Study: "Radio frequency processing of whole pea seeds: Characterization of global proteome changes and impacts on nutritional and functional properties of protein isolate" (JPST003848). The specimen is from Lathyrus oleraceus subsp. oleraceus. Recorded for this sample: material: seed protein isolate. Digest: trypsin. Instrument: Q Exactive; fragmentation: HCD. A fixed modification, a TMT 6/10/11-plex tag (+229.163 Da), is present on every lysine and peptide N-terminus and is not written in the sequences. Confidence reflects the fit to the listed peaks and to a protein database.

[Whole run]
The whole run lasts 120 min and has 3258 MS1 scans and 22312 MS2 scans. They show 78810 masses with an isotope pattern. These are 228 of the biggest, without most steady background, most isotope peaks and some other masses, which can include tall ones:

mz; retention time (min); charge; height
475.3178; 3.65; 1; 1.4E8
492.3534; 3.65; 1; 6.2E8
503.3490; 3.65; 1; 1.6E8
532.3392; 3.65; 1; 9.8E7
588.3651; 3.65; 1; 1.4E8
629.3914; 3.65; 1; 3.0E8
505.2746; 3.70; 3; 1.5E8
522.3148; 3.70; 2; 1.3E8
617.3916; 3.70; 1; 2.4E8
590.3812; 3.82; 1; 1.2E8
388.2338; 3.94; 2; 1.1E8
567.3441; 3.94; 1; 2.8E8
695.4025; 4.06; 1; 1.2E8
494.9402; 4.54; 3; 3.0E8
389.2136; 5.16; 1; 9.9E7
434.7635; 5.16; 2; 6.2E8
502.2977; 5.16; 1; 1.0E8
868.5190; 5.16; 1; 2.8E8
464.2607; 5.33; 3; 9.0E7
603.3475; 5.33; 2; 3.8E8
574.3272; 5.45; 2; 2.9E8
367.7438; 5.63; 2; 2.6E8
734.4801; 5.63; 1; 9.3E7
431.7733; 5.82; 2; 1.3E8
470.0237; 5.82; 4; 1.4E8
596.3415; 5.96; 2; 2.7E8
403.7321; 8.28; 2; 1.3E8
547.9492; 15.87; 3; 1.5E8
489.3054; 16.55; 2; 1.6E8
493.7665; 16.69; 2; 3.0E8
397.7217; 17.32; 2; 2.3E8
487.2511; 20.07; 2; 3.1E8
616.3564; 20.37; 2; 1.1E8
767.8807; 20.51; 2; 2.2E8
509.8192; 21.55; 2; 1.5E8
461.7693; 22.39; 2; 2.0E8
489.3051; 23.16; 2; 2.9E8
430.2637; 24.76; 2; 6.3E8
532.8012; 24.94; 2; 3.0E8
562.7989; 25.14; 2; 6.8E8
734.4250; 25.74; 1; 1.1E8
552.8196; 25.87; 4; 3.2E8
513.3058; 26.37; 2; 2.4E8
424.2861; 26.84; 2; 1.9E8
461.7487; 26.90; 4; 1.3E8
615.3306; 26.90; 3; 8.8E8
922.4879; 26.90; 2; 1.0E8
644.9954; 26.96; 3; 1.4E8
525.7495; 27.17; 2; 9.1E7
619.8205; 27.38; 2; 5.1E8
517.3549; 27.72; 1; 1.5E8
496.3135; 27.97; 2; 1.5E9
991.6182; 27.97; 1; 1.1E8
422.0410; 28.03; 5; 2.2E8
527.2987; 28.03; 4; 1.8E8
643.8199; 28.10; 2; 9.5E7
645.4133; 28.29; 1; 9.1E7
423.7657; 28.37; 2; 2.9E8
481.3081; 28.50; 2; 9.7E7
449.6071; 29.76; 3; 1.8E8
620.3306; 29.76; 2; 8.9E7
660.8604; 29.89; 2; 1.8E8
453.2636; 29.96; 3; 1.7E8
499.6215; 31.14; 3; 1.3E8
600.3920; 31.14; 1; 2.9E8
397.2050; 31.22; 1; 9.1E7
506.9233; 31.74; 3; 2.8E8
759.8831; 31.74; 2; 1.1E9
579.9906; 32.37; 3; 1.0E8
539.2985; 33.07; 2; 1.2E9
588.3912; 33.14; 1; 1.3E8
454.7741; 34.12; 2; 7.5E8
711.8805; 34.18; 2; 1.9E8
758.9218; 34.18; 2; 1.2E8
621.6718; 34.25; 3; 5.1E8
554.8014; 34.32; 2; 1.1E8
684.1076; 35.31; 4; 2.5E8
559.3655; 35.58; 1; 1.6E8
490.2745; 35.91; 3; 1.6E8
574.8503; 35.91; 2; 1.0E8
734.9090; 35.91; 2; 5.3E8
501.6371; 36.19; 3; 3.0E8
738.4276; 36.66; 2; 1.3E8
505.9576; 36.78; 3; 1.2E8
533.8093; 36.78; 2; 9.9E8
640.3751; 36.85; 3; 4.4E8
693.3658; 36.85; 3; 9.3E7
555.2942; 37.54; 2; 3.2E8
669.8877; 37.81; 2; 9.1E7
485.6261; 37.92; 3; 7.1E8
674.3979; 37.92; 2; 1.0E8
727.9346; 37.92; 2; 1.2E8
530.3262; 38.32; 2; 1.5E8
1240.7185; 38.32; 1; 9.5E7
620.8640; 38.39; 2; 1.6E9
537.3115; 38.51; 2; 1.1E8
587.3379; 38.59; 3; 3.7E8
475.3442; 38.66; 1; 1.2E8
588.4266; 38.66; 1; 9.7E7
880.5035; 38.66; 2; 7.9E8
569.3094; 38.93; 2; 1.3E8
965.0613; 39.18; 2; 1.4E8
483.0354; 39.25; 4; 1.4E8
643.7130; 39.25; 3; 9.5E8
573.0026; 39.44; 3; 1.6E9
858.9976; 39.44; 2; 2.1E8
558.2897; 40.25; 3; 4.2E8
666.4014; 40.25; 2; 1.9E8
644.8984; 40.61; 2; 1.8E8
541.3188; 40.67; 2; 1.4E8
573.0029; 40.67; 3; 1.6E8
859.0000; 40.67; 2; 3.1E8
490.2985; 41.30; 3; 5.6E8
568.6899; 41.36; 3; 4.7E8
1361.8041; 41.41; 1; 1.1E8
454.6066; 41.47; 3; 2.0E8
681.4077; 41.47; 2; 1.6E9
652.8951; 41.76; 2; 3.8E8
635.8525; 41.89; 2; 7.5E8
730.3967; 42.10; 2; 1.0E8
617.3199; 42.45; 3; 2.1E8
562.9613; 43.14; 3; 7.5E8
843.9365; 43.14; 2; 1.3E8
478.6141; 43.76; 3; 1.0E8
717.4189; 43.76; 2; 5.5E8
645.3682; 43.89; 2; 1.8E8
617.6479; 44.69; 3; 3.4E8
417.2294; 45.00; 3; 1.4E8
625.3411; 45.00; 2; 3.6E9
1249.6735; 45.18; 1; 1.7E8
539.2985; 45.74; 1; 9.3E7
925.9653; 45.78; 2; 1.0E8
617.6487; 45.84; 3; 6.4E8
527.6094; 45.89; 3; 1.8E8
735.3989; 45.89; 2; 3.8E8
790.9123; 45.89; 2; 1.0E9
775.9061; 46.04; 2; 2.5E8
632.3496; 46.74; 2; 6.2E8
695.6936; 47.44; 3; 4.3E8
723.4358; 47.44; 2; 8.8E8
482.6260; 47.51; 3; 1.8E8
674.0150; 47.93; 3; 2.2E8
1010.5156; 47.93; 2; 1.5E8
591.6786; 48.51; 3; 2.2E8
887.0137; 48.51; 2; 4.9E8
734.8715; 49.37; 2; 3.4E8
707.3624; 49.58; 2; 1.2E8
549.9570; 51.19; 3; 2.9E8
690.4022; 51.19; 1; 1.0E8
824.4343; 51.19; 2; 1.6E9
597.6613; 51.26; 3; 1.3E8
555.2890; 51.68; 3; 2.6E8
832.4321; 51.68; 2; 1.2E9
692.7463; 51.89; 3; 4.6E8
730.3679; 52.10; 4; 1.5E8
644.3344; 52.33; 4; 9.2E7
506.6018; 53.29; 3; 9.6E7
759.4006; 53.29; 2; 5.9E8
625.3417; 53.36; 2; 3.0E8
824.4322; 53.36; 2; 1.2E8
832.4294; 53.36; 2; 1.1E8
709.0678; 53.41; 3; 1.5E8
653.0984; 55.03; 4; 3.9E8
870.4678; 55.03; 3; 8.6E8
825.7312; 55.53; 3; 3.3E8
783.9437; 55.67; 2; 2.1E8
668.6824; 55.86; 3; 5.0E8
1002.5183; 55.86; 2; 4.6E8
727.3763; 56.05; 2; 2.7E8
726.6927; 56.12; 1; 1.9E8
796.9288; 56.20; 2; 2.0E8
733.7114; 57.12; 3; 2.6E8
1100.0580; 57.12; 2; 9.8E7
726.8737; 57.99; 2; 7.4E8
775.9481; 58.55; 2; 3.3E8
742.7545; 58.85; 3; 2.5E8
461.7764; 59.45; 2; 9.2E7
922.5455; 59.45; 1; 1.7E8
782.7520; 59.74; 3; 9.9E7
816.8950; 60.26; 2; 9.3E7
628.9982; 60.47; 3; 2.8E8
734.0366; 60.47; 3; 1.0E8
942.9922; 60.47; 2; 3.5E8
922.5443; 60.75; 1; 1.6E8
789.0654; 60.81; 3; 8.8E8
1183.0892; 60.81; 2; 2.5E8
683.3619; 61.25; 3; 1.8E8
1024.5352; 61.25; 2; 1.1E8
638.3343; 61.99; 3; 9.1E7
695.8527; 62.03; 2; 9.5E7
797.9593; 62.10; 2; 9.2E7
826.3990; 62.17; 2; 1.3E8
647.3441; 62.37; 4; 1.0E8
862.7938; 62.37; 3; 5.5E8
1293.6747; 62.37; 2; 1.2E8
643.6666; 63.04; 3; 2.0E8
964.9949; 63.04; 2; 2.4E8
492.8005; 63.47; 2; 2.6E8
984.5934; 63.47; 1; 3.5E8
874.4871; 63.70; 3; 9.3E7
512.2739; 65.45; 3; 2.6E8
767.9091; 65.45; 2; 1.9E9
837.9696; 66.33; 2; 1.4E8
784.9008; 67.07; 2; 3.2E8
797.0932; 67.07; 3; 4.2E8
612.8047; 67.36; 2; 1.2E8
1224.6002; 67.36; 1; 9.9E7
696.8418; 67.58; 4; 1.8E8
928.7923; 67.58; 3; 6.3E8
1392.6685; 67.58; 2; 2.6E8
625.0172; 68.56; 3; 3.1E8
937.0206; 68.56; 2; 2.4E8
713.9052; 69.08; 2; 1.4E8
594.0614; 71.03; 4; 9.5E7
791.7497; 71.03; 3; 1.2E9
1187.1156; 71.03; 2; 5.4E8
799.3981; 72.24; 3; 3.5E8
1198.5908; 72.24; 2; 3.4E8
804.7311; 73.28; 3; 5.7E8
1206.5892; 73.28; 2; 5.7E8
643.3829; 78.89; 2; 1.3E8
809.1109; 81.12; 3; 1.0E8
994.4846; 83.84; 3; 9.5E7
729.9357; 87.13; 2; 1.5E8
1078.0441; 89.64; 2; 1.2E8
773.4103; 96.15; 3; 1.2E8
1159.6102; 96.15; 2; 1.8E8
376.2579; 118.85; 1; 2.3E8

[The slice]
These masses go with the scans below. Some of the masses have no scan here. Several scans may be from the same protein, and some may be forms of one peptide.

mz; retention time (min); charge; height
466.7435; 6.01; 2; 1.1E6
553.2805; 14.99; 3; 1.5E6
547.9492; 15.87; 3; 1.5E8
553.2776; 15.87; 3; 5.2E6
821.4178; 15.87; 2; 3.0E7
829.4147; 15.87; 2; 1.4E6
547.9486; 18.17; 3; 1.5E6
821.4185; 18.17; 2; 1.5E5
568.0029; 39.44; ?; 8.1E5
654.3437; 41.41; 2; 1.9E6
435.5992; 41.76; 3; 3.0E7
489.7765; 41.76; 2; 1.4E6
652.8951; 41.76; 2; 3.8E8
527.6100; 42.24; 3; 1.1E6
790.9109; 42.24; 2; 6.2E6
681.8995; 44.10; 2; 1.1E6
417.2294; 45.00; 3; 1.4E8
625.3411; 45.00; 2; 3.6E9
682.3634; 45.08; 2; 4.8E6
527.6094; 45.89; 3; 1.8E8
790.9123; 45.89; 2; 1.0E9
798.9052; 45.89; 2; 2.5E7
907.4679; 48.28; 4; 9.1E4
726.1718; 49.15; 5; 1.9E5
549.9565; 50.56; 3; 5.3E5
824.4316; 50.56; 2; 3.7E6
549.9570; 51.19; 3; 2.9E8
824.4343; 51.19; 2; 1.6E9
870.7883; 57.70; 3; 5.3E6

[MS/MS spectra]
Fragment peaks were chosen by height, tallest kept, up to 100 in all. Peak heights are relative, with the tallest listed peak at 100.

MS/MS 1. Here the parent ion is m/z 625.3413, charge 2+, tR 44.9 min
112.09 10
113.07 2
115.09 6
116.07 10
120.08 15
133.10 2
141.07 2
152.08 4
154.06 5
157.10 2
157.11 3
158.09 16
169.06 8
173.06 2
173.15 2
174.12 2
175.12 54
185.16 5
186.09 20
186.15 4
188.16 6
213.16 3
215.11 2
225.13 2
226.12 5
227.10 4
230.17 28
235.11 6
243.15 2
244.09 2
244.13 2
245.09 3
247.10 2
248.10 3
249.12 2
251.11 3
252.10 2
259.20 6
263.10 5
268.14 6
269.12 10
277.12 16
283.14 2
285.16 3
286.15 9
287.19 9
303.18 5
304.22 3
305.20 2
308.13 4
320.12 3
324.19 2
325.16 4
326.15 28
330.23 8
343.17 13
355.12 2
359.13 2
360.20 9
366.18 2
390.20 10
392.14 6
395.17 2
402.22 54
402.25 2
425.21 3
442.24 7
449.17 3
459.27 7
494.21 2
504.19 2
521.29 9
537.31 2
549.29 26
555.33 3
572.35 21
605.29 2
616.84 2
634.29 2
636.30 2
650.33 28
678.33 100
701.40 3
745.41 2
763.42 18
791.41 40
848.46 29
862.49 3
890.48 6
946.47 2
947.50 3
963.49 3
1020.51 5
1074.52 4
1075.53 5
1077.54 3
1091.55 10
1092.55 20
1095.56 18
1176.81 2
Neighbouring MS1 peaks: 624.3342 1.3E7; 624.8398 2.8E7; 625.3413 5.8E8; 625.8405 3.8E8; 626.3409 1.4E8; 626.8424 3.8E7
Matched peaks: y1 at 175.12, y2 at 303.18, y3 at 360.20, y4 at 459.27, y5 at 572.35, y6 at 701.40, y7 at 848.46, y8 at 963.49, b1 at 287.19, b2 at 402.22, b3 at 549.29, b4 at 678.33, b5 at 791.41, b6 at 890.48, b7 at 947.50, y1-18 at 157.11, y1-17 at 158.09, y2-17 at 286.15, y3-17 at 343.17, y4-17 at 442.24, y5-17 at 555.33, y8-17 at 946.47, a1 at 259.20, a3 at 521.29, a4 at 650.33, a5 at 763.42, a6 at 862.49, internal VG at 157.10, internal LV-28 at 185.16, internal GQ at 186.09, internal LV at 213.16, internal DF-28 at 235.11, internal FE-28 at 249.12, internal DF at 263.10, internal FE at 277.12, internal VGQ at 285.16, internal FEL at 390.20, internal DFE at 392.14, Imm-R-17 at 112.09, Imm-F at 120.08, tag ion at 230.17
Ranking:
  GDFELVGQR (99%)

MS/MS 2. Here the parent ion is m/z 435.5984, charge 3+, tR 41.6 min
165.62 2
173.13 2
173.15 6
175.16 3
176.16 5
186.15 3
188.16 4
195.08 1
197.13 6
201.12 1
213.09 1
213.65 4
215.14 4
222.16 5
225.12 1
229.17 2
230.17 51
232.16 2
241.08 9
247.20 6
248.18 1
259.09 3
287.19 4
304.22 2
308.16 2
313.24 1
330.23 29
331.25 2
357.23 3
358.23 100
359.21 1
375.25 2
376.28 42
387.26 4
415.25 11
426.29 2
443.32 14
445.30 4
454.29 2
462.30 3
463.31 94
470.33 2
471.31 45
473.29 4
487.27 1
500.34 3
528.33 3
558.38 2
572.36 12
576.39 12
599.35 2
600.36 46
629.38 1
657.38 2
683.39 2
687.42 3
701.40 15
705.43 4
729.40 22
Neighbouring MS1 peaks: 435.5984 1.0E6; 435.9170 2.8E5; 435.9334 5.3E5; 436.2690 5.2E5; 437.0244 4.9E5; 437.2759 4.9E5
Matched peaks: y1 at 376.28, y2 at 463.31, y2(2+) at 232.16, y3 at 576.39, y4 at 705.43, b1 at 358.23, b2 at 471.31, b3 at 600.36, b4 at 729.40, y2-18 at 445.30, y3-18 at 558.38, y4-18 at 687.42, b2-17 at 454.29, a1 at 330.23, a2 at 443.32, a3 at 572.36, a4 at 701.40, internal LS-28 at 173.13, internal LS at 201.12, internal EE-18 at 241.08, internal EE at 259.09, tag ion at 230.17
Ranking:
  QLEELSK (50%)
  QIEELSK (50%)

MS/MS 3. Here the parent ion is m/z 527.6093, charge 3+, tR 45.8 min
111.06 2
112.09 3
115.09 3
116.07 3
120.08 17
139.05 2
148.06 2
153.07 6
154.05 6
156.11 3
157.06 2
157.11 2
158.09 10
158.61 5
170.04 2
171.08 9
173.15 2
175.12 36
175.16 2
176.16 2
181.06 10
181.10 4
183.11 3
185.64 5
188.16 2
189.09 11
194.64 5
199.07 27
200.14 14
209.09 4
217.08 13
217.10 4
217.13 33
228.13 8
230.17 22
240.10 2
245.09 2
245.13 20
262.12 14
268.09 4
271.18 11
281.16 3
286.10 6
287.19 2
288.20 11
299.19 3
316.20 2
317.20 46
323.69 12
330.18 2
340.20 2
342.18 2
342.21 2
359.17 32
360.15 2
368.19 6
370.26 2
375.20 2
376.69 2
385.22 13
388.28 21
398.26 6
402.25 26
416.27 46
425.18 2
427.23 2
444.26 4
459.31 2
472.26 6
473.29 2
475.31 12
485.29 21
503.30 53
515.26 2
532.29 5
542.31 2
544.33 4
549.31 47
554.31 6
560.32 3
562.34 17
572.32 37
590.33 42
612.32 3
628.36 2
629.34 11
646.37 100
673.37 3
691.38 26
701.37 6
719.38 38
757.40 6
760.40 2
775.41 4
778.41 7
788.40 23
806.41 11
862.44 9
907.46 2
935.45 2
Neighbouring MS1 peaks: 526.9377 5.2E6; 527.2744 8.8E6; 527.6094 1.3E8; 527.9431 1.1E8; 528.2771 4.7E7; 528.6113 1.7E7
Matched peaks: y1 at 175.12, y2 at 288.20, y3 at 402.25, y4 at 549.31, y5 at 646.37, y5(2+) at 323.69, y6 at 775.41, y7 at 862.44, b1 at 317.20, b2 at 416.27, b3 at 503.30, b4 at 590.33, b5 at 719.38, b6 at 806.41, b7 at 935.45, y1-18 at 157.11, y1-17 at 158.09, y2-17 at 271.18, y3-17 at 385.22, y4-17 at 532.29, y5-17 at 629.34, y6-18 at 757.40, b2-18 at 398.26, b3-18 at 485.29, b4-18 at 572.32, b5-18 at 701.37, b6-18 at 788.40, a2 at 388.28, a3 at 475.31, a4 at 562.34, a5 at 691.38, a6 at 778.41, a7 at 907.46, internal SE-28 at 189.09, internal SE-18 at 199.07, internal NL-28 at 200.14, internal SE at 217.08, internal PF-28 at 217.13, internal NL at 228.13, internal PF at 245.13, internal FN at 262.12, internal PFN at 359.17, internal FNL at 375.20, internal PFNL at 472.26, Imm-R-17 at 112.09, Imm-F at 120.08, tag ion at 230.17
Ranking:
  SVSSESEPFNLR (99%)

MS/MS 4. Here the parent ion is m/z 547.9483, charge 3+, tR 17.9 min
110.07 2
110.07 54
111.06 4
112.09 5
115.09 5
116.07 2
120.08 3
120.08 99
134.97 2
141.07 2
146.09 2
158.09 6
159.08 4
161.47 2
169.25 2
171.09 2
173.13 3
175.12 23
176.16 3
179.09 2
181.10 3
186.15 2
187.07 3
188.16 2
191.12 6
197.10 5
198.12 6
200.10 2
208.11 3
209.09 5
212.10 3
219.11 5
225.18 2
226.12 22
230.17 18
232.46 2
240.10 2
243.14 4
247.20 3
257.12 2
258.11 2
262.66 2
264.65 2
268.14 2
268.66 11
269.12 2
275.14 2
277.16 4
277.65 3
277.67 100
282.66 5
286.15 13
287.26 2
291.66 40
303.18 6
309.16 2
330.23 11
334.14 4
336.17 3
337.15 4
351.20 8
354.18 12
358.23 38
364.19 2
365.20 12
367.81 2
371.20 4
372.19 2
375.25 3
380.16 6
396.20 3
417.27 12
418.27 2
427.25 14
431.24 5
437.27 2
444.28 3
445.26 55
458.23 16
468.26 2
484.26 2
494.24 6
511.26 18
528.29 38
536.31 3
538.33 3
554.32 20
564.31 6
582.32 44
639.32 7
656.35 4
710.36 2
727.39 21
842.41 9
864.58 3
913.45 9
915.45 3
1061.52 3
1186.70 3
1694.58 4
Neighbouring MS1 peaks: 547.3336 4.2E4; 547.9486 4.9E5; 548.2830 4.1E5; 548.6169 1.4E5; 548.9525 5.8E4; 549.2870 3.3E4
Matched peaks: y1 at 175.12, y2 at 303.18, y3 at 431.24, y4 at 528.29, y4(2+) at 264.65, y5 at 656.35, y6 at 727.39, y6(2+) at 364.19, y7 at 842.41, y8 at 913.45, y9(3+) at 354.18, b1 at 358.23, b2 at 445.26, b3 at 582.32, b3(2+) at 291.66, b4(2+) at 365.20, b6 at 915.45, b6(2+) at 458.23, y1-17 at 158.09, y2-17 at 286.15, y4-17 at 511.26, y5-17 at 639.32, y6-17 at 710.36, b2-18 at 427.25, b3-18 at 564.31, b3-18(2+) at 282.66, a1 at 330.23, a2 at 417.27, a3 at 554.32, internal AD-28 at 159.08, internal AD at 187.07, internal FA-28 at 191.12, internal QP-28 at 198.12, internal AQ at 200.10, internal FA at 219.11, internal QP at 226.12, internal QQ at 257.12, internal ADA at 258.11, internal FAD at 334.14, Imm-H at 110.07, Imm-R-17 at 112.09, Imm-F at 120.08, tag ion at 230.17
Ranking:
  QSHFADAQPQQR (99%)

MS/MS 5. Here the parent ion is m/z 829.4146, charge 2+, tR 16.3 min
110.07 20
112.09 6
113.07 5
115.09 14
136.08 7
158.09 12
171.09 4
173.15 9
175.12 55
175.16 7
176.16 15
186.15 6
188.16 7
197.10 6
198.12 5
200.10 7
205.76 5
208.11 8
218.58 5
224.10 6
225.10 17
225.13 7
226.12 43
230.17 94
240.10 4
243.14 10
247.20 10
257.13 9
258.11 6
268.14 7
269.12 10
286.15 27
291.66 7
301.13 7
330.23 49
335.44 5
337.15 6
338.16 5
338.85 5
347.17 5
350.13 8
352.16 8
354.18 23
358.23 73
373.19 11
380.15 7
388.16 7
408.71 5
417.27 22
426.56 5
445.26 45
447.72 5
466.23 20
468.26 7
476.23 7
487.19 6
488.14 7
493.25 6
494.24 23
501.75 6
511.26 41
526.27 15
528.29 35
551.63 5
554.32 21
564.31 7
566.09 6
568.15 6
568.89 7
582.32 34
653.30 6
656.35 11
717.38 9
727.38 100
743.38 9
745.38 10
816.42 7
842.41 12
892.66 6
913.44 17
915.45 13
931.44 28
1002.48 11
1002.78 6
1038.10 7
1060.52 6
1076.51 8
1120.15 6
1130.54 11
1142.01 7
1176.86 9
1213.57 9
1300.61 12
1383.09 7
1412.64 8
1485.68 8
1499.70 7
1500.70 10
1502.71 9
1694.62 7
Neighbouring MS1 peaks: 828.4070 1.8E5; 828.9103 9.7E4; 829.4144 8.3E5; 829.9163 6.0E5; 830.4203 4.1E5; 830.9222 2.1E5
Matched peaks: -
Ranking: no peptide assigned

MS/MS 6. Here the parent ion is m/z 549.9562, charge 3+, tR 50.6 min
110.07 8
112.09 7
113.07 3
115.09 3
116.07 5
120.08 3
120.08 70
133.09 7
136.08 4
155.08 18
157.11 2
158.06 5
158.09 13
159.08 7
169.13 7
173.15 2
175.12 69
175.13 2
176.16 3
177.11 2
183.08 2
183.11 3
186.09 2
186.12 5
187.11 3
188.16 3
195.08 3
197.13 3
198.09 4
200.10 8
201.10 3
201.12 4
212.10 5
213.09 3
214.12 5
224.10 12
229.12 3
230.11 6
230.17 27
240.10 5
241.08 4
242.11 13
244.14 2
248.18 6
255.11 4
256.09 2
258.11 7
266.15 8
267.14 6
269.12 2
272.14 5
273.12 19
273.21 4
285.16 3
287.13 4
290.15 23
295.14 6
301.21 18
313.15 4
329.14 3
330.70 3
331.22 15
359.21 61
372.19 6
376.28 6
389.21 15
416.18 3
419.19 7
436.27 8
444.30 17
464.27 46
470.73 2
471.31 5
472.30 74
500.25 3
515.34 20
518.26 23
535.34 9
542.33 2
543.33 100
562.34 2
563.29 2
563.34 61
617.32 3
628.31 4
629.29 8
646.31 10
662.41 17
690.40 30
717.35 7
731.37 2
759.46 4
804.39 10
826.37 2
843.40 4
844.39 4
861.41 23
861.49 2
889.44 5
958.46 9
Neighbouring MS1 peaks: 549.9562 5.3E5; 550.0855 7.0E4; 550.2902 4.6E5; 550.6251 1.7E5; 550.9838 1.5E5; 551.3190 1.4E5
Matched peaks: y1 at 175.12, y2 at 290.15, y3 at 389.21, y4 at 518.26, y5 at 646.31, y6 at 717.35, y7 at 804.39, y8 at 861.41, y9 at 958.46, b1 at 359.21, b2 at 472.30, b3 at 543.33, b4 at 690.40, y1-18 at 157.11, y1-17 at 158.09, y2-18 at 272.14, y2-17 at 273.12, y3-17 at 372.19, y4-18 at 500.25, y5-18 at 628.31, y5-17 at 629.29, y8-18 at 843.40, y8-17 at 844.39, y9-18(2+) at 470.73, a1 at 331.22, a2 at 444.30, a3 at 515.34, a4 at 662.41, internal PG at 155.08, internal SA at 159.08, internal AQ at 200.10, internal EV-28 at 201.12, internal PGS-18 at 224.10, internal EV at 229.12, internal QE-28 at 230.11, internal QE-18 at 240.10, internal PGS at 242.11, internal QE at 258.11, internal SAQ-18 at 269.12, internal SAQ at 287.13, internal PGSA at 313.15, internal AQE at 329.14, internal SAQE at 416.18, Imm-R-17 at 112.09, Imm-F at 120.08, tag ion at 230.17
Ranking:
  ELAFPGSAQEVDR (99%)

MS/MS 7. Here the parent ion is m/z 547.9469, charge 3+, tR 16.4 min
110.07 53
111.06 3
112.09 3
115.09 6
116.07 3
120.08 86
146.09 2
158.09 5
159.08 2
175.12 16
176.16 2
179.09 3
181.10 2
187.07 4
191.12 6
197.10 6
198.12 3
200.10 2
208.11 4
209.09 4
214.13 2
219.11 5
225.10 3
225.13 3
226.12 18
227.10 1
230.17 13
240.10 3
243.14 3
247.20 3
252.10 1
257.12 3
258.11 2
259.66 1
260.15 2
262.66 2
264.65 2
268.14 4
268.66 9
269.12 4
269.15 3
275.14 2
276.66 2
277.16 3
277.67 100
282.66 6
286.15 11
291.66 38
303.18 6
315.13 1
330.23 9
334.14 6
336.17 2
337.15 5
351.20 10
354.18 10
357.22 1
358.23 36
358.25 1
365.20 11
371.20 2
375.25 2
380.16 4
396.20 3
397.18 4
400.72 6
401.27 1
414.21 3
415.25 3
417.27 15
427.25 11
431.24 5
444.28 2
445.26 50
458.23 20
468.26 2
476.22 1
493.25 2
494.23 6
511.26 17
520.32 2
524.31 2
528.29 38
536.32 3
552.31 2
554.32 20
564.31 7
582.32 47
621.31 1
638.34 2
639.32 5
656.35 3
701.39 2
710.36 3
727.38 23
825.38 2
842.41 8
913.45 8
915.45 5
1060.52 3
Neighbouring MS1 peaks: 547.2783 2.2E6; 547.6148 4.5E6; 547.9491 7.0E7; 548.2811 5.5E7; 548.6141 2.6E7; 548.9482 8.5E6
The same precursor as scan 4, but 2 min earlier. Shared peaks include that scan's y3, y4, y4(2+), y5, y6, y7, y8 and y9(3+).
Matched peaks: y1 at 175.12, y2 at 303.18, y3 at 431.24, y4 at 528.29, y4(2+) at 264.65, y5 at 656.35, y6 at 727.38, y7 at 842.41, y8 at 913.45, y9 at 1060.52, y9(3+) at 354.18, b1 at 358.23, b2 at 445.26, b3 at 582.32, b3(2+) at 291.66, b4(2+) at 365.20, b5(2+) at 400.72, b6 at 915.45, b6(2+) at 458.23, y1-17 at 158.09, y2-17 at 286.15, y3-17 at 414.21, y4-17 at 511.26, y5-17 at 639.32, y6-17 at 710.36, y7-17 at 825.38, b2-18 at 427.25, b3-18 at 564.31, b3-18(2+) at 282.66, a1 at 330.23, a2 at 417.27, a3 at 554.32, internal AD-28 at 159.08, internal AD at 187.07, internal FA-28 at 191.12, internal SH-28 at 197.10, internal QP-28 at 198.12, internal AQ at 200.10, internal FA at 219.11, internal SH at 225.10, internal QP at 226.12, internal QQ at 257.12, internal ADA at 258.11, internal DAQ at 315.13, internal FAD at 334.14, Imm-H at 110.07, Imm-R-17 at 112.09, Imm-F at 120.08, tag ion at 230.17
Ranking:
  QSHFADAQPQQR (99%)

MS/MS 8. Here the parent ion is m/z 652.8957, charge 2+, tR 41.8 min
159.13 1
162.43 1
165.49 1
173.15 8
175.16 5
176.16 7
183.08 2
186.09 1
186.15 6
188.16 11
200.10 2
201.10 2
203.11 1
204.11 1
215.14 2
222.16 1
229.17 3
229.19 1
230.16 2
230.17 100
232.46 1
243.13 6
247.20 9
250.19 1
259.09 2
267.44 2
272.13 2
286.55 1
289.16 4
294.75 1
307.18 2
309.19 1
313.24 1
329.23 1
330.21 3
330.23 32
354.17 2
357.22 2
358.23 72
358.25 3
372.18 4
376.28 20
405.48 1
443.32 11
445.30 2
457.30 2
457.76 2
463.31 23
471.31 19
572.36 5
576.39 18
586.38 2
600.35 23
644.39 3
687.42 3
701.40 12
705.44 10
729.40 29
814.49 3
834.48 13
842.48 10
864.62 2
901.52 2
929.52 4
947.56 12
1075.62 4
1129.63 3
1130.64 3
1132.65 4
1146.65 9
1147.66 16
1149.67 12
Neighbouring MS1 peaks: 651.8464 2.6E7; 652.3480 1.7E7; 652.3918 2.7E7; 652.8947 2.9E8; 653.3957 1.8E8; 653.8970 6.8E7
Matched peaks: y1 at 376.28, y2 at 463.31, y3 at 576.39, y4 at 705.44, y5 at 834.48, y6 at 947.56, b1 at 358.23, b2 at 471.31, b3 at 600.35, b4 at 729.40, b5 at 842.48, b6 at 929.52, y2-18 at 445.30, y4-18 at 687.42, a1 at 330.23, a2 at 443.32, a3 at 572.36, a4 at 701.40, a5 at 814.49, a6 at 901.52, internal LE-28 at 215.14, internal LE at 243.13, internal EE at 259.09, internal LEE-18 at 354.17, internal LEE at 372.18, tag ion at 230.17
Ranking:
  QLEELSK (50%)
  QIEELSK (50%)

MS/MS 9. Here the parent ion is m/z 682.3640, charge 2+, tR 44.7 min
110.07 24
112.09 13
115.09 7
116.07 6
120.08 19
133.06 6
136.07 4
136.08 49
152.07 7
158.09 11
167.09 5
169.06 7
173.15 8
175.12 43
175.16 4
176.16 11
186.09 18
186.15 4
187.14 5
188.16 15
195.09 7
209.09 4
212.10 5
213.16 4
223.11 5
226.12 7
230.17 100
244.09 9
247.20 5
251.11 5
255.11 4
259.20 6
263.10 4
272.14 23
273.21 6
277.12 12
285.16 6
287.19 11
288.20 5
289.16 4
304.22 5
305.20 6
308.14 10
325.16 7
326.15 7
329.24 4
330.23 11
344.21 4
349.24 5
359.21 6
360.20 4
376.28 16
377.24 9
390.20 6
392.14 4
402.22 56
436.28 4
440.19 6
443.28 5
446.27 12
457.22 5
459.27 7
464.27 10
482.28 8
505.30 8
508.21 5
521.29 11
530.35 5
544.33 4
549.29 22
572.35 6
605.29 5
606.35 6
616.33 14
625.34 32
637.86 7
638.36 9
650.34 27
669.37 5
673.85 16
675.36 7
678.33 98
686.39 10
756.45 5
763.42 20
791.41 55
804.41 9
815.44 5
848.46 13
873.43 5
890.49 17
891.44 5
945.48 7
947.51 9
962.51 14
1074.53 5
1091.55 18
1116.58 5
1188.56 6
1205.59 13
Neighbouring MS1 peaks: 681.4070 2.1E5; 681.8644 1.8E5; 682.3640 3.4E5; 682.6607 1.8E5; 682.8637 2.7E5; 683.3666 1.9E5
Against scan 1, the neutral mass is about 114.05 Da heavier. Recurring here: scan 1's b1, b2, b3, b4, b5, b6 and b7. Shifted by that mass: that scan's y1 to 289.16 (y2 here), y5 to 686.39 (y6 here), y6 to 815.44 (y7 here), y7 to 962.51 (y8 here).
Matched peaks: y1 at 133.06, y2 at 289.16, y6 at 686.39, y7 at 815.44, y8 at 962.51, b1 at 287.19, b2 at 402.22, b3 at 549.29, b4 at 678.33, b5 at 791.41, b6 at 890.49, b7 at 947.51, b9(2+) at 616.33, y2-17 at 272.14, y4-17 at 457.22, y6-17 at 669.37, y8-17 at 945.48, a1 at 259.20, a3 at 521.29, a4 at 650.34, a5 at 763.42, precursor-17(2+) at 673.85, internal VGQ at 285.16, internal FEL at 390.20, internal DFE at 392.14, Imm-R-17 at 112.09, Imm-F at 120.08, tag ion at 230.17
Ranking:
  GDFELVGQRN (99%)

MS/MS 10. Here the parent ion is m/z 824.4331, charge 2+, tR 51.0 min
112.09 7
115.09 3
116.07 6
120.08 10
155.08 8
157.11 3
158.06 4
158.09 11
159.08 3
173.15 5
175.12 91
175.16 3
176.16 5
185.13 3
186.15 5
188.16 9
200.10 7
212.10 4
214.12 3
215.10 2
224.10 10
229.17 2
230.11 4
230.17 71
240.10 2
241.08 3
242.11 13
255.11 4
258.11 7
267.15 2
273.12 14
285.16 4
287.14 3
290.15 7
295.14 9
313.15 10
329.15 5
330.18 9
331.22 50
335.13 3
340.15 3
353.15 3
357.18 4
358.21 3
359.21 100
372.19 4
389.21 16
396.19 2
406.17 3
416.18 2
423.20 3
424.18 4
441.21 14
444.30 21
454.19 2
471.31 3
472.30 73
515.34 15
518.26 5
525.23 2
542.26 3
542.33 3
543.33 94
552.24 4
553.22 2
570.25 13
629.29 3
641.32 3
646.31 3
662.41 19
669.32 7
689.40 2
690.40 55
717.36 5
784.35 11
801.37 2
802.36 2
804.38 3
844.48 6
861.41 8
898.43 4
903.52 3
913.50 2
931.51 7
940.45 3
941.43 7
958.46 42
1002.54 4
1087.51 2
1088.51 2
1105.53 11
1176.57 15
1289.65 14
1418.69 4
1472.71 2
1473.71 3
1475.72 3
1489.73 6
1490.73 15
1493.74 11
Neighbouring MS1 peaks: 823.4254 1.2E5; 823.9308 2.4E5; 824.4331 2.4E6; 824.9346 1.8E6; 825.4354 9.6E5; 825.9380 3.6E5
Same neutral mass as scan 6, in a different charge state and at about the same time. Shared peaks include that scan's y2, y3, y4, y5, y6, y7, y8 and y9.
Matched peaks: y1 at 175.12, y2 at 290.15, y3 at 389.21, y4 at 518.26, y5 at 646.31, y6 at 717.36, y7 at 804.38, y8 at 861.41, y9 at 958.46, y10 at 1105.53, y11 at 1176.57, y12 at 1289.65, b1 at 359.21, b2 at 472.30, b3 at 543.33, b4 at 690.40, b6 at 844.48, b7 at 931.51, b8 at 1002.54, y1-18 at 157.11, y1-17 at 158.09, y2-17 at 273.12, y3-17 at 372.19, y5-17 at 629.29, y9-18 at 940.45, y9-17 at 941.43, y10-18 at 1087.51, y10-17 at 1088.51, b7-18 at 913.50, a1 at 331.22, a2 at 444.30, a3 at 515.34, a4 at 662.41, a7 at 903.52, internal PG at 155.08, internal SA at 159.08, internal LA at 185.13, internal AQ at 200.10, internal VD at 215.10, internal PGS-18 at 224.10, internal QE-28 at 230.11, internal QE-18 at 240.10, internal PGS at 242.11, internal QE at 258.11, internal SAQ at 287.14, internal PGSA at 313.15, internal AQE at 329.15, internal QEV at 357.18, internal SAQE at 416.18, internal PGSAQ at 441.21, internal PGSAQE at 570.25, Imm-R-17 at 112.09, Imm-F at 120.08, tag ion at 230.17
Ranking:
  ELAFPGSAQEVDR (99%)

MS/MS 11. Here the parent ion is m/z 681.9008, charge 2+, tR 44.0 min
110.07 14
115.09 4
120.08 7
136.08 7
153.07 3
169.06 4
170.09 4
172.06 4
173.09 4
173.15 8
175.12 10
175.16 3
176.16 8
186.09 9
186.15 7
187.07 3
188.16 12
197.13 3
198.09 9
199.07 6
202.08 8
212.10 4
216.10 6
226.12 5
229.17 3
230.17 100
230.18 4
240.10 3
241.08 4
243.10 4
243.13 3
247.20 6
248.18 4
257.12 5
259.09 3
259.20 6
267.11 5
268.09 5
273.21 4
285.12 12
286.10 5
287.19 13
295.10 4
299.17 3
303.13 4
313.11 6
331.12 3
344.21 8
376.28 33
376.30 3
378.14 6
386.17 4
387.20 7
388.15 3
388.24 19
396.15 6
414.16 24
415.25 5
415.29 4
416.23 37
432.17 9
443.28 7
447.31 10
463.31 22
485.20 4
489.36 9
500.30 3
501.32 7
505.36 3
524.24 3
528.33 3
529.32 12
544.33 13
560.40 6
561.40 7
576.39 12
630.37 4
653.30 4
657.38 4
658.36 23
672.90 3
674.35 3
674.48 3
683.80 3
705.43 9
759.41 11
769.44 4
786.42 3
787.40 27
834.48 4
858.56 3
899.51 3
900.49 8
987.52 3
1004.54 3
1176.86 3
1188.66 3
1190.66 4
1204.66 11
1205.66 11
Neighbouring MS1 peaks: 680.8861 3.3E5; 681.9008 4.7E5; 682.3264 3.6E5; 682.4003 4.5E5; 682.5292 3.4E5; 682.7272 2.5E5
Matched peaks: y1 at 376.28, y2 at 463.31, y3 at 576.39, y4 at 705.43, y5 at 834.48, b1 at 287.19, b2 at 416.23, b3 at 529.32, b4 at 658.36, b5 at 787.40, b6 at 900.49, b7 at 987.52, y4-18(2+) at 344.21, a1 at 259.20, a2 at 388.24, a3 at 501.32, a4 at 630.37, a5 at 759.41, precursor-18(2+) at 672.90, tag ion at 230.17
Ranking:
  GQ[Deamidated]IEELSK (99%)

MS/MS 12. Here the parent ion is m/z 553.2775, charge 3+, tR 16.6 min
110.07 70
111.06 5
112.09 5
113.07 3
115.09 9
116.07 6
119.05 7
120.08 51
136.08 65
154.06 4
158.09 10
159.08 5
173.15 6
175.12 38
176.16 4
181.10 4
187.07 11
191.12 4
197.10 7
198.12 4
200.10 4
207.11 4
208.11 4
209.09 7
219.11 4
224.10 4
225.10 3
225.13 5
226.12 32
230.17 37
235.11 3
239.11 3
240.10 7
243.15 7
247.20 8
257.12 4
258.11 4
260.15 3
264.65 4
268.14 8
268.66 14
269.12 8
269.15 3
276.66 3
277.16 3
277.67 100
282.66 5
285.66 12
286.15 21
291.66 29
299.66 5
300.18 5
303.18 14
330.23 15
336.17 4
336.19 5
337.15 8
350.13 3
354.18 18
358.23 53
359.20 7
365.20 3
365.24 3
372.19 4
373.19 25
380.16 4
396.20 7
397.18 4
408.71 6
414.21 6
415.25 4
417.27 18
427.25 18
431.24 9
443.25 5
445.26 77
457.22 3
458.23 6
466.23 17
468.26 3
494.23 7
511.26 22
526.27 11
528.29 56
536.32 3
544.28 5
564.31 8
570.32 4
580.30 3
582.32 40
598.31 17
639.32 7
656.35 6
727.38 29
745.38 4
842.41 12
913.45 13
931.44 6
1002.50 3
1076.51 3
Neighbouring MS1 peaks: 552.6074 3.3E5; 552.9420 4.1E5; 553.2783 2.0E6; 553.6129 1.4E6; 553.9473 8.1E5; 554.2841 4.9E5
Matched peaks: y1 at 175.12, y2 at 303.18, y3 at 431.24, y4 at 528.29, y4(2+) at 264.65, y5 at 656.35, y6 at 727.38, y7 at 842.41, y8 at 913.45, y9(3+) at 354.18, b1 at 358.23, b2 at 445.26, b3 at 598.31, b3(2+) at 299.66, b4 at 745.38, b4(2+) at 373.19, b5(2+) at 408.71, b6 at 931.44, b6(2+) at 466.23, y1-17 at 158.09, y2-17 at 286.15, y3-17 at 414.21, y4-17 at 511.26, y5-17 at 639.32, b2-18 at 427.25, b3-18 at 580.30, a1 at 330.23, a2 at 417.27, a3 at 570.32, internal AD-28 at 159.08, internal AD at 187.07, internal FA-28 at 191.12, internal QP-28 at 198.12, internal AQ at 200.10, internal FA at 219.11, internal QP at 226.12, internal QQ at 257.12, internal ADA at 258.11, Imm-H at 110.07, Imm-R-17 at 112.09, Imm-F at 120.08, tag ion at 230.17
Ranking:
  QSH[Oxidation]FADAQPQQR (40%)

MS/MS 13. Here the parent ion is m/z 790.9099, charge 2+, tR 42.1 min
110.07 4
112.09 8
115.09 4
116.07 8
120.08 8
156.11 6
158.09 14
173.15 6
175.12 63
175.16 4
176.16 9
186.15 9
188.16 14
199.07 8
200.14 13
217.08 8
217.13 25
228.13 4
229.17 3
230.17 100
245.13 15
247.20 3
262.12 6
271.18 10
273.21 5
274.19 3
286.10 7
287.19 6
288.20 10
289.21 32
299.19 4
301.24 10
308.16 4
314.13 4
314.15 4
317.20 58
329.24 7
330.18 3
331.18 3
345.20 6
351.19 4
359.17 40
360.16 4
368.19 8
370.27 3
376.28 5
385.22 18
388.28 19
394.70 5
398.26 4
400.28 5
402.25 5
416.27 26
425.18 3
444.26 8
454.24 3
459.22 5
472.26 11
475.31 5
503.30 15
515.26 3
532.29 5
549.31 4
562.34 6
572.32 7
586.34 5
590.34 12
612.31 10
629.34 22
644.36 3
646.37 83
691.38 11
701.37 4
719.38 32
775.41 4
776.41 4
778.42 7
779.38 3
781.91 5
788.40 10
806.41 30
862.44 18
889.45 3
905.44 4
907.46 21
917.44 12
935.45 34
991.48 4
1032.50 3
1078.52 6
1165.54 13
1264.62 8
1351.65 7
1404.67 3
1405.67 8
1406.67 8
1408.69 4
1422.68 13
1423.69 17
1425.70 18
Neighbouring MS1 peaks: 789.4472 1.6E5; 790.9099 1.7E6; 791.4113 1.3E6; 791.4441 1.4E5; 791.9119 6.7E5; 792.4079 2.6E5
The same neutral mass as scan 3, in a different charge state, but 4 min earlier. Shared peaks include scan 3's b7, y1, y2, y3, y4, y5, y6 and y7.
Matched peaks: y1 at 175.12, y2 at 288.20, y3 at 402.25, y4 at 549.31, y5 at 646.37, y6 at 775.41, y7 at 862.44, y8 at 991.48, y9 at 1078.52, y10 at 1165.54, y11 at 1264.62, b1 at 317.20, b2 at 416.27, b3 at 503.30, b4 at 590.34, b5 at 719.38, b6 at 806.41, b7 at 935.45, b8 at 1032.50, y1-17 at 158.09, y2-17 at 271.18, y3-17 at 385.22, y4-17 at 532.29, y5-17 at 629.34, b2-18 at 398.26, b4-18 at 572.32, b5-18 at 701.37, b6-18 at 788.40, b7-18 at 917.44, a1 at 289.21, a2 at 388.28, a3 at 475.31, a4 at 562.34, a5 at 691.38, a6 at 778.42, a7 at 907.46, precursor-18(2+) at 781.91, internal SE-18 at 199.07, internal NL-28 at 200.14, internal SE at 217.08, internal PF-28 at 217.13, internal NL at 228.13, internal PF at 245.13, internal FN at 262.12, internal SEP at 314.13, internal PFN at 359.17, internal PFNL at 472.26, Imm-R-17 at 112.09, Imm-F at 120.08, tag ion at 230.17
Ranking:
  SVSSESEPFNLR (99%)

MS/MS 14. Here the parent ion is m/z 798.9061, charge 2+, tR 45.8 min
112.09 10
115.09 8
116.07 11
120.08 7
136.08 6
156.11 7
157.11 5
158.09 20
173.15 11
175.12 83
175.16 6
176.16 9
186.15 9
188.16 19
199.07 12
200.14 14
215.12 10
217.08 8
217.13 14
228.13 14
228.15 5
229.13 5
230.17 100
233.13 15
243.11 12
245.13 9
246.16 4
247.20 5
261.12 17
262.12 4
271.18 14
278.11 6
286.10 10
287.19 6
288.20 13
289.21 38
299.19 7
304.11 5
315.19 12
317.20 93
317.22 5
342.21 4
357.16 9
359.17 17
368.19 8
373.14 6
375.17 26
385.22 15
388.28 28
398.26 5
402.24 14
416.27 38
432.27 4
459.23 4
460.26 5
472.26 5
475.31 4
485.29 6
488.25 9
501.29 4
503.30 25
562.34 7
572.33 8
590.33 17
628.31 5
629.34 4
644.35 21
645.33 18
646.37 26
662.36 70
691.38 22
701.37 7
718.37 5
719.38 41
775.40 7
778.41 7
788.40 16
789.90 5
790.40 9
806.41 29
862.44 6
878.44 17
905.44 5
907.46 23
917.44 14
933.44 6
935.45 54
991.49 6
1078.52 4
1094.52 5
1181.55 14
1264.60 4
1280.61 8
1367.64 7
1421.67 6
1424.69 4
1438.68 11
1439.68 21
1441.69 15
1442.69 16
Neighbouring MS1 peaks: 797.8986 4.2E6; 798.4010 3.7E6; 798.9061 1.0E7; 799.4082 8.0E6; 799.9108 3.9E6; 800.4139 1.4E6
Against scan 3, the neutral mass is about 15.99 Da heavier. The peaks in common include scan 3's b3, b4, b5, b6, b7, y1, y2 and y3. Moved by the same mass: that scan's y5 to 662.36, y7 to 878.44.
Matched peaks: y1 at 175.12, y2 at 288.20, y3 at 402.24, y5 at 662.36, y7 at 878.44, y9 at 1094.52, y10 at 1181.55, y11 at 1280.61, b1 at 317.20, b2 at 416.27, b3 at 503.30, b4 at 590.33, b5 at 719.38, b6 at 806.41, b7 at 935.45, y1-18 at 157.11, y1-17 at 158.09, y2-17 at 271.18, y3-17 at 385.22, y5-17 at 645.33, b2-18 at 398.26, b3-18 at 485.29, b4-18 at 572.33, b5-18 at 701.37, b6-18 at 788.40, b7-18 at 917.44, a1 at 289.21, a2 at 388.28, a3 at 475.31, a4 at 562.34, a5 at 691.38, a6 at 778.41, a7 at 907.46, precursor-18(2+) at 789.90, internal SE-18 at 199.07, internal NL-28 at 200.14, internal SE at 217.08, internal NL at 228.13, internal P[Oxidation]F-28 at 233.13, internal P[Oxidation]F at 261.12, internal FN at 262.12, internal SSE-18 at 286.10, internal SSE at 304.11, internal P[Oxidation]FN at 375.17, internal P[Oxidation]FNL at 488.25, Imm-R-17 at 112.09, Imm-F at 120.08, tag ion at 230.17, precursor-18(2+) isotope at 790.40
Ranking:
  SVSSESEP[Oxidation]FNLR (75%)

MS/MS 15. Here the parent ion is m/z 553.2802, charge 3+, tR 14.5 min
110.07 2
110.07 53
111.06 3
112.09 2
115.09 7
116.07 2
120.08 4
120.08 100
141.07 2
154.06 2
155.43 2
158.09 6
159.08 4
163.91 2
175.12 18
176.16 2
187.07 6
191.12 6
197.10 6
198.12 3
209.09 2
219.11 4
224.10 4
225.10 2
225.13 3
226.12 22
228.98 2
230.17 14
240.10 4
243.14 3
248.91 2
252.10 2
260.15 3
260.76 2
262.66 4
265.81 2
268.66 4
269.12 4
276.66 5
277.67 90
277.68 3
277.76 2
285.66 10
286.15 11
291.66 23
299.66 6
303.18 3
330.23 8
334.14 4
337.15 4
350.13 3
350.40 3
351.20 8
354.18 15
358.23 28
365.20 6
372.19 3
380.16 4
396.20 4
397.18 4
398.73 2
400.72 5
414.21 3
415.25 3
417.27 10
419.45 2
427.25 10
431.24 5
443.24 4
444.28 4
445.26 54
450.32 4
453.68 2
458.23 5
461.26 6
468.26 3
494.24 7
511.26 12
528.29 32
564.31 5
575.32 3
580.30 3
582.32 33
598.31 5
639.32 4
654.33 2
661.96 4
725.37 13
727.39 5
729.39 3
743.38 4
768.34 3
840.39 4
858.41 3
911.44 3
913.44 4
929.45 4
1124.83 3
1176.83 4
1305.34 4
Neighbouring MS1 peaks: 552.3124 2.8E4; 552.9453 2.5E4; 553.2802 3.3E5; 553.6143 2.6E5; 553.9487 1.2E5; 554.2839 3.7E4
Matched peaks: -
Ranking: no reliable match

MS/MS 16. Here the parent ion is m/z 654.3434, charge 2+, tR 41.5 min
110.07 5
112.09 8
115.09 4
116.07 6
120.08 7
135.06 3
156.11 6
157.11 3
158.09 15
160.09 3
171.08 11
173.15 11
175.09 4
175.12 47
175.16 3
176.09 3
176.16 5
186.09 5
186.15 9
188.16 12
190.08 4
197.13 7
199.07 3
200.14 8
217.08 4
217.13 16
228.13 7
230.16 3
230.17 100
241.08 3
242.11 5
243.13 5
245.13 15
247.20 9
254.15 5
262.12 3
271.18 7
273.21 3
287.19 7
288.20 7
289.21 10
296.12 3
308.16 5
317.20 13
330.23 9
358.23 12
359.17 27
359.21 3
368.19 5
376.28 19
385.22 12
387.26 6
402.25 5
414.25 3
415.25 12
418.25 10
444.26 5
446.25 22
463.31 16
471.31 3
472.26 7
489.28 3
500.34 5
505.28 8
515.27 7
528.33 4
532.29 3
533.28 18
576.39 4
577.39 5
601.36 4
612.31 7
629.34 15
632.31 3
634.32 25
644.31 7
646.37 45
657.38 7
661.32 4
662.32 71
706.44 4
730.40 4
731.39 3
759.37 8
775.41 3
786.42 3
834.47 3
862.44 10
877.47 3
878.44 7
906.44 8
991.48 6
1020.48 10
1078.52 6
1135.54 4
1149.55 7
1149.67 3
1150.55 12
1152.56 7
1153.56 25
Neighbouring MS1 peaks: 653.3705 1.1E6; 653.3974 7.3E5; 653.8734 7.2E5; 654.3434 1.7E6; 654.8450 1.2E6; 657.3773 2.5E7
Against scan 13, the neutral mass is about 273.13 Da lighter. Shared peaks include that scan's b1, y1, y2, y3, y5, y6, y7 and y8. Shifted by that mass: that scan's b5 to 446.25 (b2 here), b6 to 533.28 (b3 here), b7 to 662.32 (b4 here), b8 to 759.37 (b5 here).
Matched peaks: y1 at 175.12, y2 at 288.20, y3 at 402.25, y5 at 646.37, y6 at 775.41, y7 at 862.44, y8 at 991.48, b1 at 317.20, b2 at 446.25, b3 at 533.28, b4 at 662.32, b5 at 759.37, b6 at 906.44, b7 at 1020.48, y1-18 at 157.11, y1-17 at 158.09, y2-17 at 271.18, y3-17 at 385.22, y4-17 at 532.29, y5-17 at 629.34, b3-18 at 515.27, b4-18 at 644.31, a1 at 289.21, a2 at 418.25, a3 at 505.28, a4 at 634.32, a6 at 878.44, internal PFN at 359.17, internal PFNL at 472.26, Imm-R-17 at 112.09, Imm-F at 120.08, tag ion at 230.17
Ranking:
  SESEPFNLR (99%)

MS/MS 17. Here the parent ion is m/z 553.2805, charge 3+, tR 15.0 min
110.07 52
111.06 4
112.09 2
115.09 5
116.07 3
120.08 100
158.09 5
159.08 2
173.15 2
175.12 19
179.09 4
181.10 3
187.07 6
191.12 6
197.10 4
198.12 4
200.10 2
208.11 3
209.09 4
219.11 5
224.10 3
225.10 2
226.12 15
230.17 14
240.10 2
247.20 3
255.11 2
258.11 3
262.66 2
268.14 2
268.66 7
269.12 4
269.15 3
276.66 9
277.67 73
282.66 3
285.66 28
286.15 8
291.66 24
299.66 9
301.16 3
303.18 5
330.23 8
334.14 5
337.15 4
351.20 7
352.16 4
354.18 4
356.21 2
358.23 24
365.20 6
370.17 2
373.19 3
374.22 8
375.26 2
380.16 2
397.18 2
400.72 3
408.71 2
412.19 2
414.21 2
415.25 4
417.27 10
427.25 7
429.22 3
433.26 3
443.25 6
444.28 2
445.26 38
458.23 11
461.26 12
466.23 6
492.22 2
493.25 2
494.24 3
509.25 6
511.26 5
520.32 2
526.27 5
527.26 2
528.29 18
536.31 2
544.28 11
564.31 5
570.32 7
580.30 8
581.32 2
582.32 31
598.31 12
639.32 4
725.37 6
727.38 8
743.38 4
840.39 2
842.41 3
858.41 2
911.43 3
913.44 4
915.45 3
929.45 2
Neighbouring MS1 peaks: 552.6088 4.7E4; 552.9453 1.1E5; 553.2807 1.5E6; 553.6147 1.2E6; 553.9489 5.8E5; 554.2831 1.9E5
Relative to scan 4, the neutral mass is about 16.00 Da heavier. Recurring here: that scan's b2, b3, b3(2+), b4(2+), b6, b6(2+), y1 and y2. Shifted by that mass: that scan's y4 to 544.28, y6 to 743.38, y7 to 858.41, y8 to 929.45.
Matched peaks: y1 at 175.12, y2 at 303.18, y4 at 544.28, y6 at 743.38, y7 at 858.41, y8 at 929.45, b1 at 358.23, b2 at 445.26, b3 at 582.32, b3(2+) at 291.66, b4(2+) at 365.20, b5(2+) at 400.72, b6 at 915.45, b6(2+) at 458.23, y1-17 at 158.09, y2-17 at 286.15, y3-17 at 414.21, y4-18 at 526.27, y4-17 at 527.26, y7-18 at 840.39, y8-18 at 911.43, b2-18 at 427.25, b3-18 at 564.31, b3-18(2+) at 282.66, a1 at 330.23, a2 at 417.27, internal AD-28 at 159.08, internal AD at 187.07, internal FA-28 at 191.12, internal SH-28 at 197.10, internal AQ at 200.10, internal FA at 219.11, internal SH at 225.10, internal ADA at 258.11, internal FAD at 334.14, internal QP[Oxidation]Q at 370.17, Imm-H at 110.07, Imm-R-17 at 112.09, Imm-F at 120.08, tag ion at 230.17
Ranking:
  QSHFADAQP[Oxidation]QQR (50%)

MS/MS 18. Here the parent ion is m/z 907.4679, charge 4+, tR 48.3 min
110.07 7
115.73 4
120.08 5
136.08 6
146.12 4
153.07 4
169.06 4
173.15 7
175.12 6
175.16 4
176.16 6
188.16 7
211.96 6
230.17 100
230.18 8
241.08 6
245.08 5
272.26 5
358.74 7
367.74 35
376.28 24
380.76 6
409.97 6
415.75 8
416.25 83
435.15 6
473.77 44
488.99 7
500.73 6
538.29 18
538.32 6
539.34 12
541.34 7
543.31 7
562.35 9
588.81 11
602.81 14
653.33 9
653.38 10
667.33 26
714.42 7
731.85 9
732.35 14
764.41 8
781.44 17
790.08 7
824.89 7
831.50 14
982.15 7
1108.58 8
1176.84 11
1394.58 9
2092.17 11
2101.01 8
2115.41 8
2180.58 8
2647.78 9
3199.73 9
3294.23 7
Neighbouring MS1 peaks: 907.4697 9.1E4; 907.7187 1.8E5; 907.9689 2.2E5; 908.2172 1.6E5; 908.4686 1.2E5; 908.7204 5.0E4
Matched peaks: y1 at 376.28, y2 at 539.34, y3 at 653.38, y4 at 781.44, b2(2+) at 358.74, b3 at 831.50, b3(2+) at 416.25, b4(2+) at 473.77, b5(2+) at 538.29, b6(2+) at 602.81, b7(2+) at 667.33, b8(2+) at 731.85, y4-17 at 764.41, Imm-Y at 136.08, tag ion at 230.17, b8(2+) isotope at 732.35
Ranking:
  KEDDEEEEQGEEEINKQVQNYK (99%)

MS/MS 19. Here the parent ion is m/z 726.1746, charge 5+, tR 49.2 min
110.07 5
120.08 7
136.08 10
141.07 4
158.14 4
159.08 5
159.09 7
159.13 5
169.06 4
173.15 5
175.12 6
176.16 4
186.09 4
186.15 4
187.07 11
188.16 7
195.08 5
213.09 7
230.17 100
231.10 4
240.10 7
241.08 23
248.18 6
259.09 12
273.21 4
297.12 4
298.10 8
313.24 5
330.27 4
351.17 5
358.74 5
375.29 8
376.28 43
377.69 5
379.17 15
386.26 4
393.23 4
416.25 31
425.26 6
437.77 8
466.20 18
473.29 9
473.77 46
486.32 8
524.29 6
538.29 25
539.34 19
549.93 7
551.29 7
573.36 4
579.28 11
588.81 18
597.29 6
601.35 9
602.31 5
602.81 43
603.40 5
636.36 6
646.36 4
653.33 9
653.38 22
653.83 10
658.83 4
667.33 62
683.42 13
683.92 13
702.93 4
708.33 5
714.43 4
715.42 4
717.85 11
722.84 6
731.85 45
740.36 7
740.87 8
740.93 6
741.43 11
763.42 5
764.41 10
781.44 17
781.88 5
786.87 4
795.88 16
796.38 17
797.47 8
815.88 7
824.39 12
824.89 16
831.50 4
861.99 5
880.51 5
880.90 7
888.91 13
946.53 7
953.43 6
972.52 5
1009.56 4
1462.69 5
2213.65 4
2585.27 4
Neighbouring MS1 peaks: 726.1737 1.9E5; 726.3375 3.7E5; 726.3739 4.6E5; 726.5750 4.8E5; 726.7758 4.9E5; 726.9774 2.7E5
The same neutral mass as scan 18, in a different charge state. Shared peaks include that scan's b5(2+), b6(2+), b7(2+), b8(2+), y1, y2, y3 and y4.
Matched peaks: y1 at 376.28, y2 at 539.34, y3 at 653.38, y4 at 781.44, y5 at 880.51, y7(2+) at 683.42, b2(2+) at 358.74, b3 at 831.50, b3(2+) at 416.25, b4 at 946.53, b4(2+) at 473.77, b5(2+) at 538.29, b6(2+) at 602.81, b7(2+) at 667.33, b8 at 1462.69, b8(2+) at 731.85, b9(2+) at 795.88, b10(2+) at 824.39, b11(2+) at 888.91, b12(2+) at 953.43, y3-17 at 636.36, y4-18 at 763.42, y4-17 at 764.41, b8-18(2+) at 722.84, b9-18(2+) at 786.87, b10-17(2+) at 815.88, internal GE-28 at 159.08, internal GE-18 at 169.06, internal QG at 186.09, internal GE at 187.07, internal EE-28 at 231.10, internal EE-18 at 241.08, internal EE at 259.09, internal KQ at 486.32, internal EINK at 714.43, Imm-Y at 136.08, tag ion at 230.17, y7(2+) isotope at 683.92, b9(2+) isotope at 796.38, b10(2+) isotope at 824.89
Ranking:
  KEDDEEEEQGEEEINKQVQNYK (99%)

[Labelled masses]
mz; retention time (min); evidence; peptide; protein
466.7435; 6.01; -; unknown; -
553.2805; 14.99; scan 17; QSHFADAQP[Oxidation]QQR (uncertain); Vicilin (P13918), if the peptide is right
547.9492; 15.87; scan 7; QSHFADAQPQQR; Vicilin (P13918)
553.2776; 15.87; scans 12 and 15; QSH[Oxidation]FADAQPQQR (only a guess); Vicilin (P13918), if the peptide is right
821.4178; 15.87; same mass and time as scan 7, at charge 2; QSHFADAQPQQR; Vicilin (P13918)
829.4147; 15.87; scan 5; unknown; -
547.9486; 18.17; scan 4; QSHFADAQPQQR; Vicilin (P13918)
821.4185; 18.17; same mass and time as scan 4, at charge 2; QSHFADAQPQQR; Vicilin (P13918)
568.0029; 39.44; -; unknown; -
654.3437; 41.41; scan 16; SESEPFNLR; Vicilin (P13918)
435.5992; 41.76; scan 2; QLEELSK (I or L uncertain); Vicilin (P13918)
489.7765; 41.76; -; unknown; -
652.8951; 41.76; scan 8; QLEELSK (I or L uncertain); Vicilin (P13918)
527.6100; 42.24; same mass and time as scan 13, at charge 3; SVSSESEPFNLR; Vicilin (P13918)
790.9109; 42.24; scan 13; SVSSESEPFNLR; Vicilin (P13918)
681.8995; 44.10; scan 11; GQ[Deamidated]IEELSK; Vicilin (P13918)
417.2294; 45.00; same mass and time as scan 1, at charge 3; GDFELVGQR; Vicilin (P13918)
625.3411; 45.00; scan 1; GDFELVGQR; Vicilin (P13918)
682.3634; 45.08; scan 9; GDFELVGQRN; Vicilin (P13918)
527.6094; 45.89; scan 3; SVSSESEPFNLR; Vicilin (P13918)
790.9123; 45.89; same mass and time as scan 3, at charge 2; SVSSESEPFNLR; Vicilin (P13918)
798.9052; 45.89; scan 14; SVSSESEP[Oxidation]FNLR (uncertain); Vicilin (P13918), if the peptide is right
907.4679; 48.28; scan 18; KEDDEEEEQGEEEINKQVQNYK; Vicilin (P13918)
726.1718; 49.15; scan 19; KEDDEEEEQGEEEINKQVQNYK; Vicilin (P13918)
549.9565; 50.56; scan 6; ELAFPGSAQEVDR; Vicilin (P13918)
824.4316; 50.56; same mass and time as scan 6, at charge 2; ELAFPGSAQEVDR; Vicilin (P13918)
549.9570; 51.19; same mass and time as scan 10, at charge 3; ELAFPGSAQEVDR; Vicilin (P13918)
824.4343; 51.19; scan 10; ELAFPGSAQEVDR; Vicilin (P13918)
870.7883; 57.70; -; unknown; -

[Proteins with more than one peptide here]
- Scans 1, 2, 3, 4, 6, 7, 8, 9, 10, 11, 13, 16, 18 and 19: 9 peptides of Vicilin (P13918). These scans cover residues 230-237, 246-257, 318-327, 335-356, 415-427 and 434-445 of its 459 residues. Scans 12, 14 and 17 may belong here too.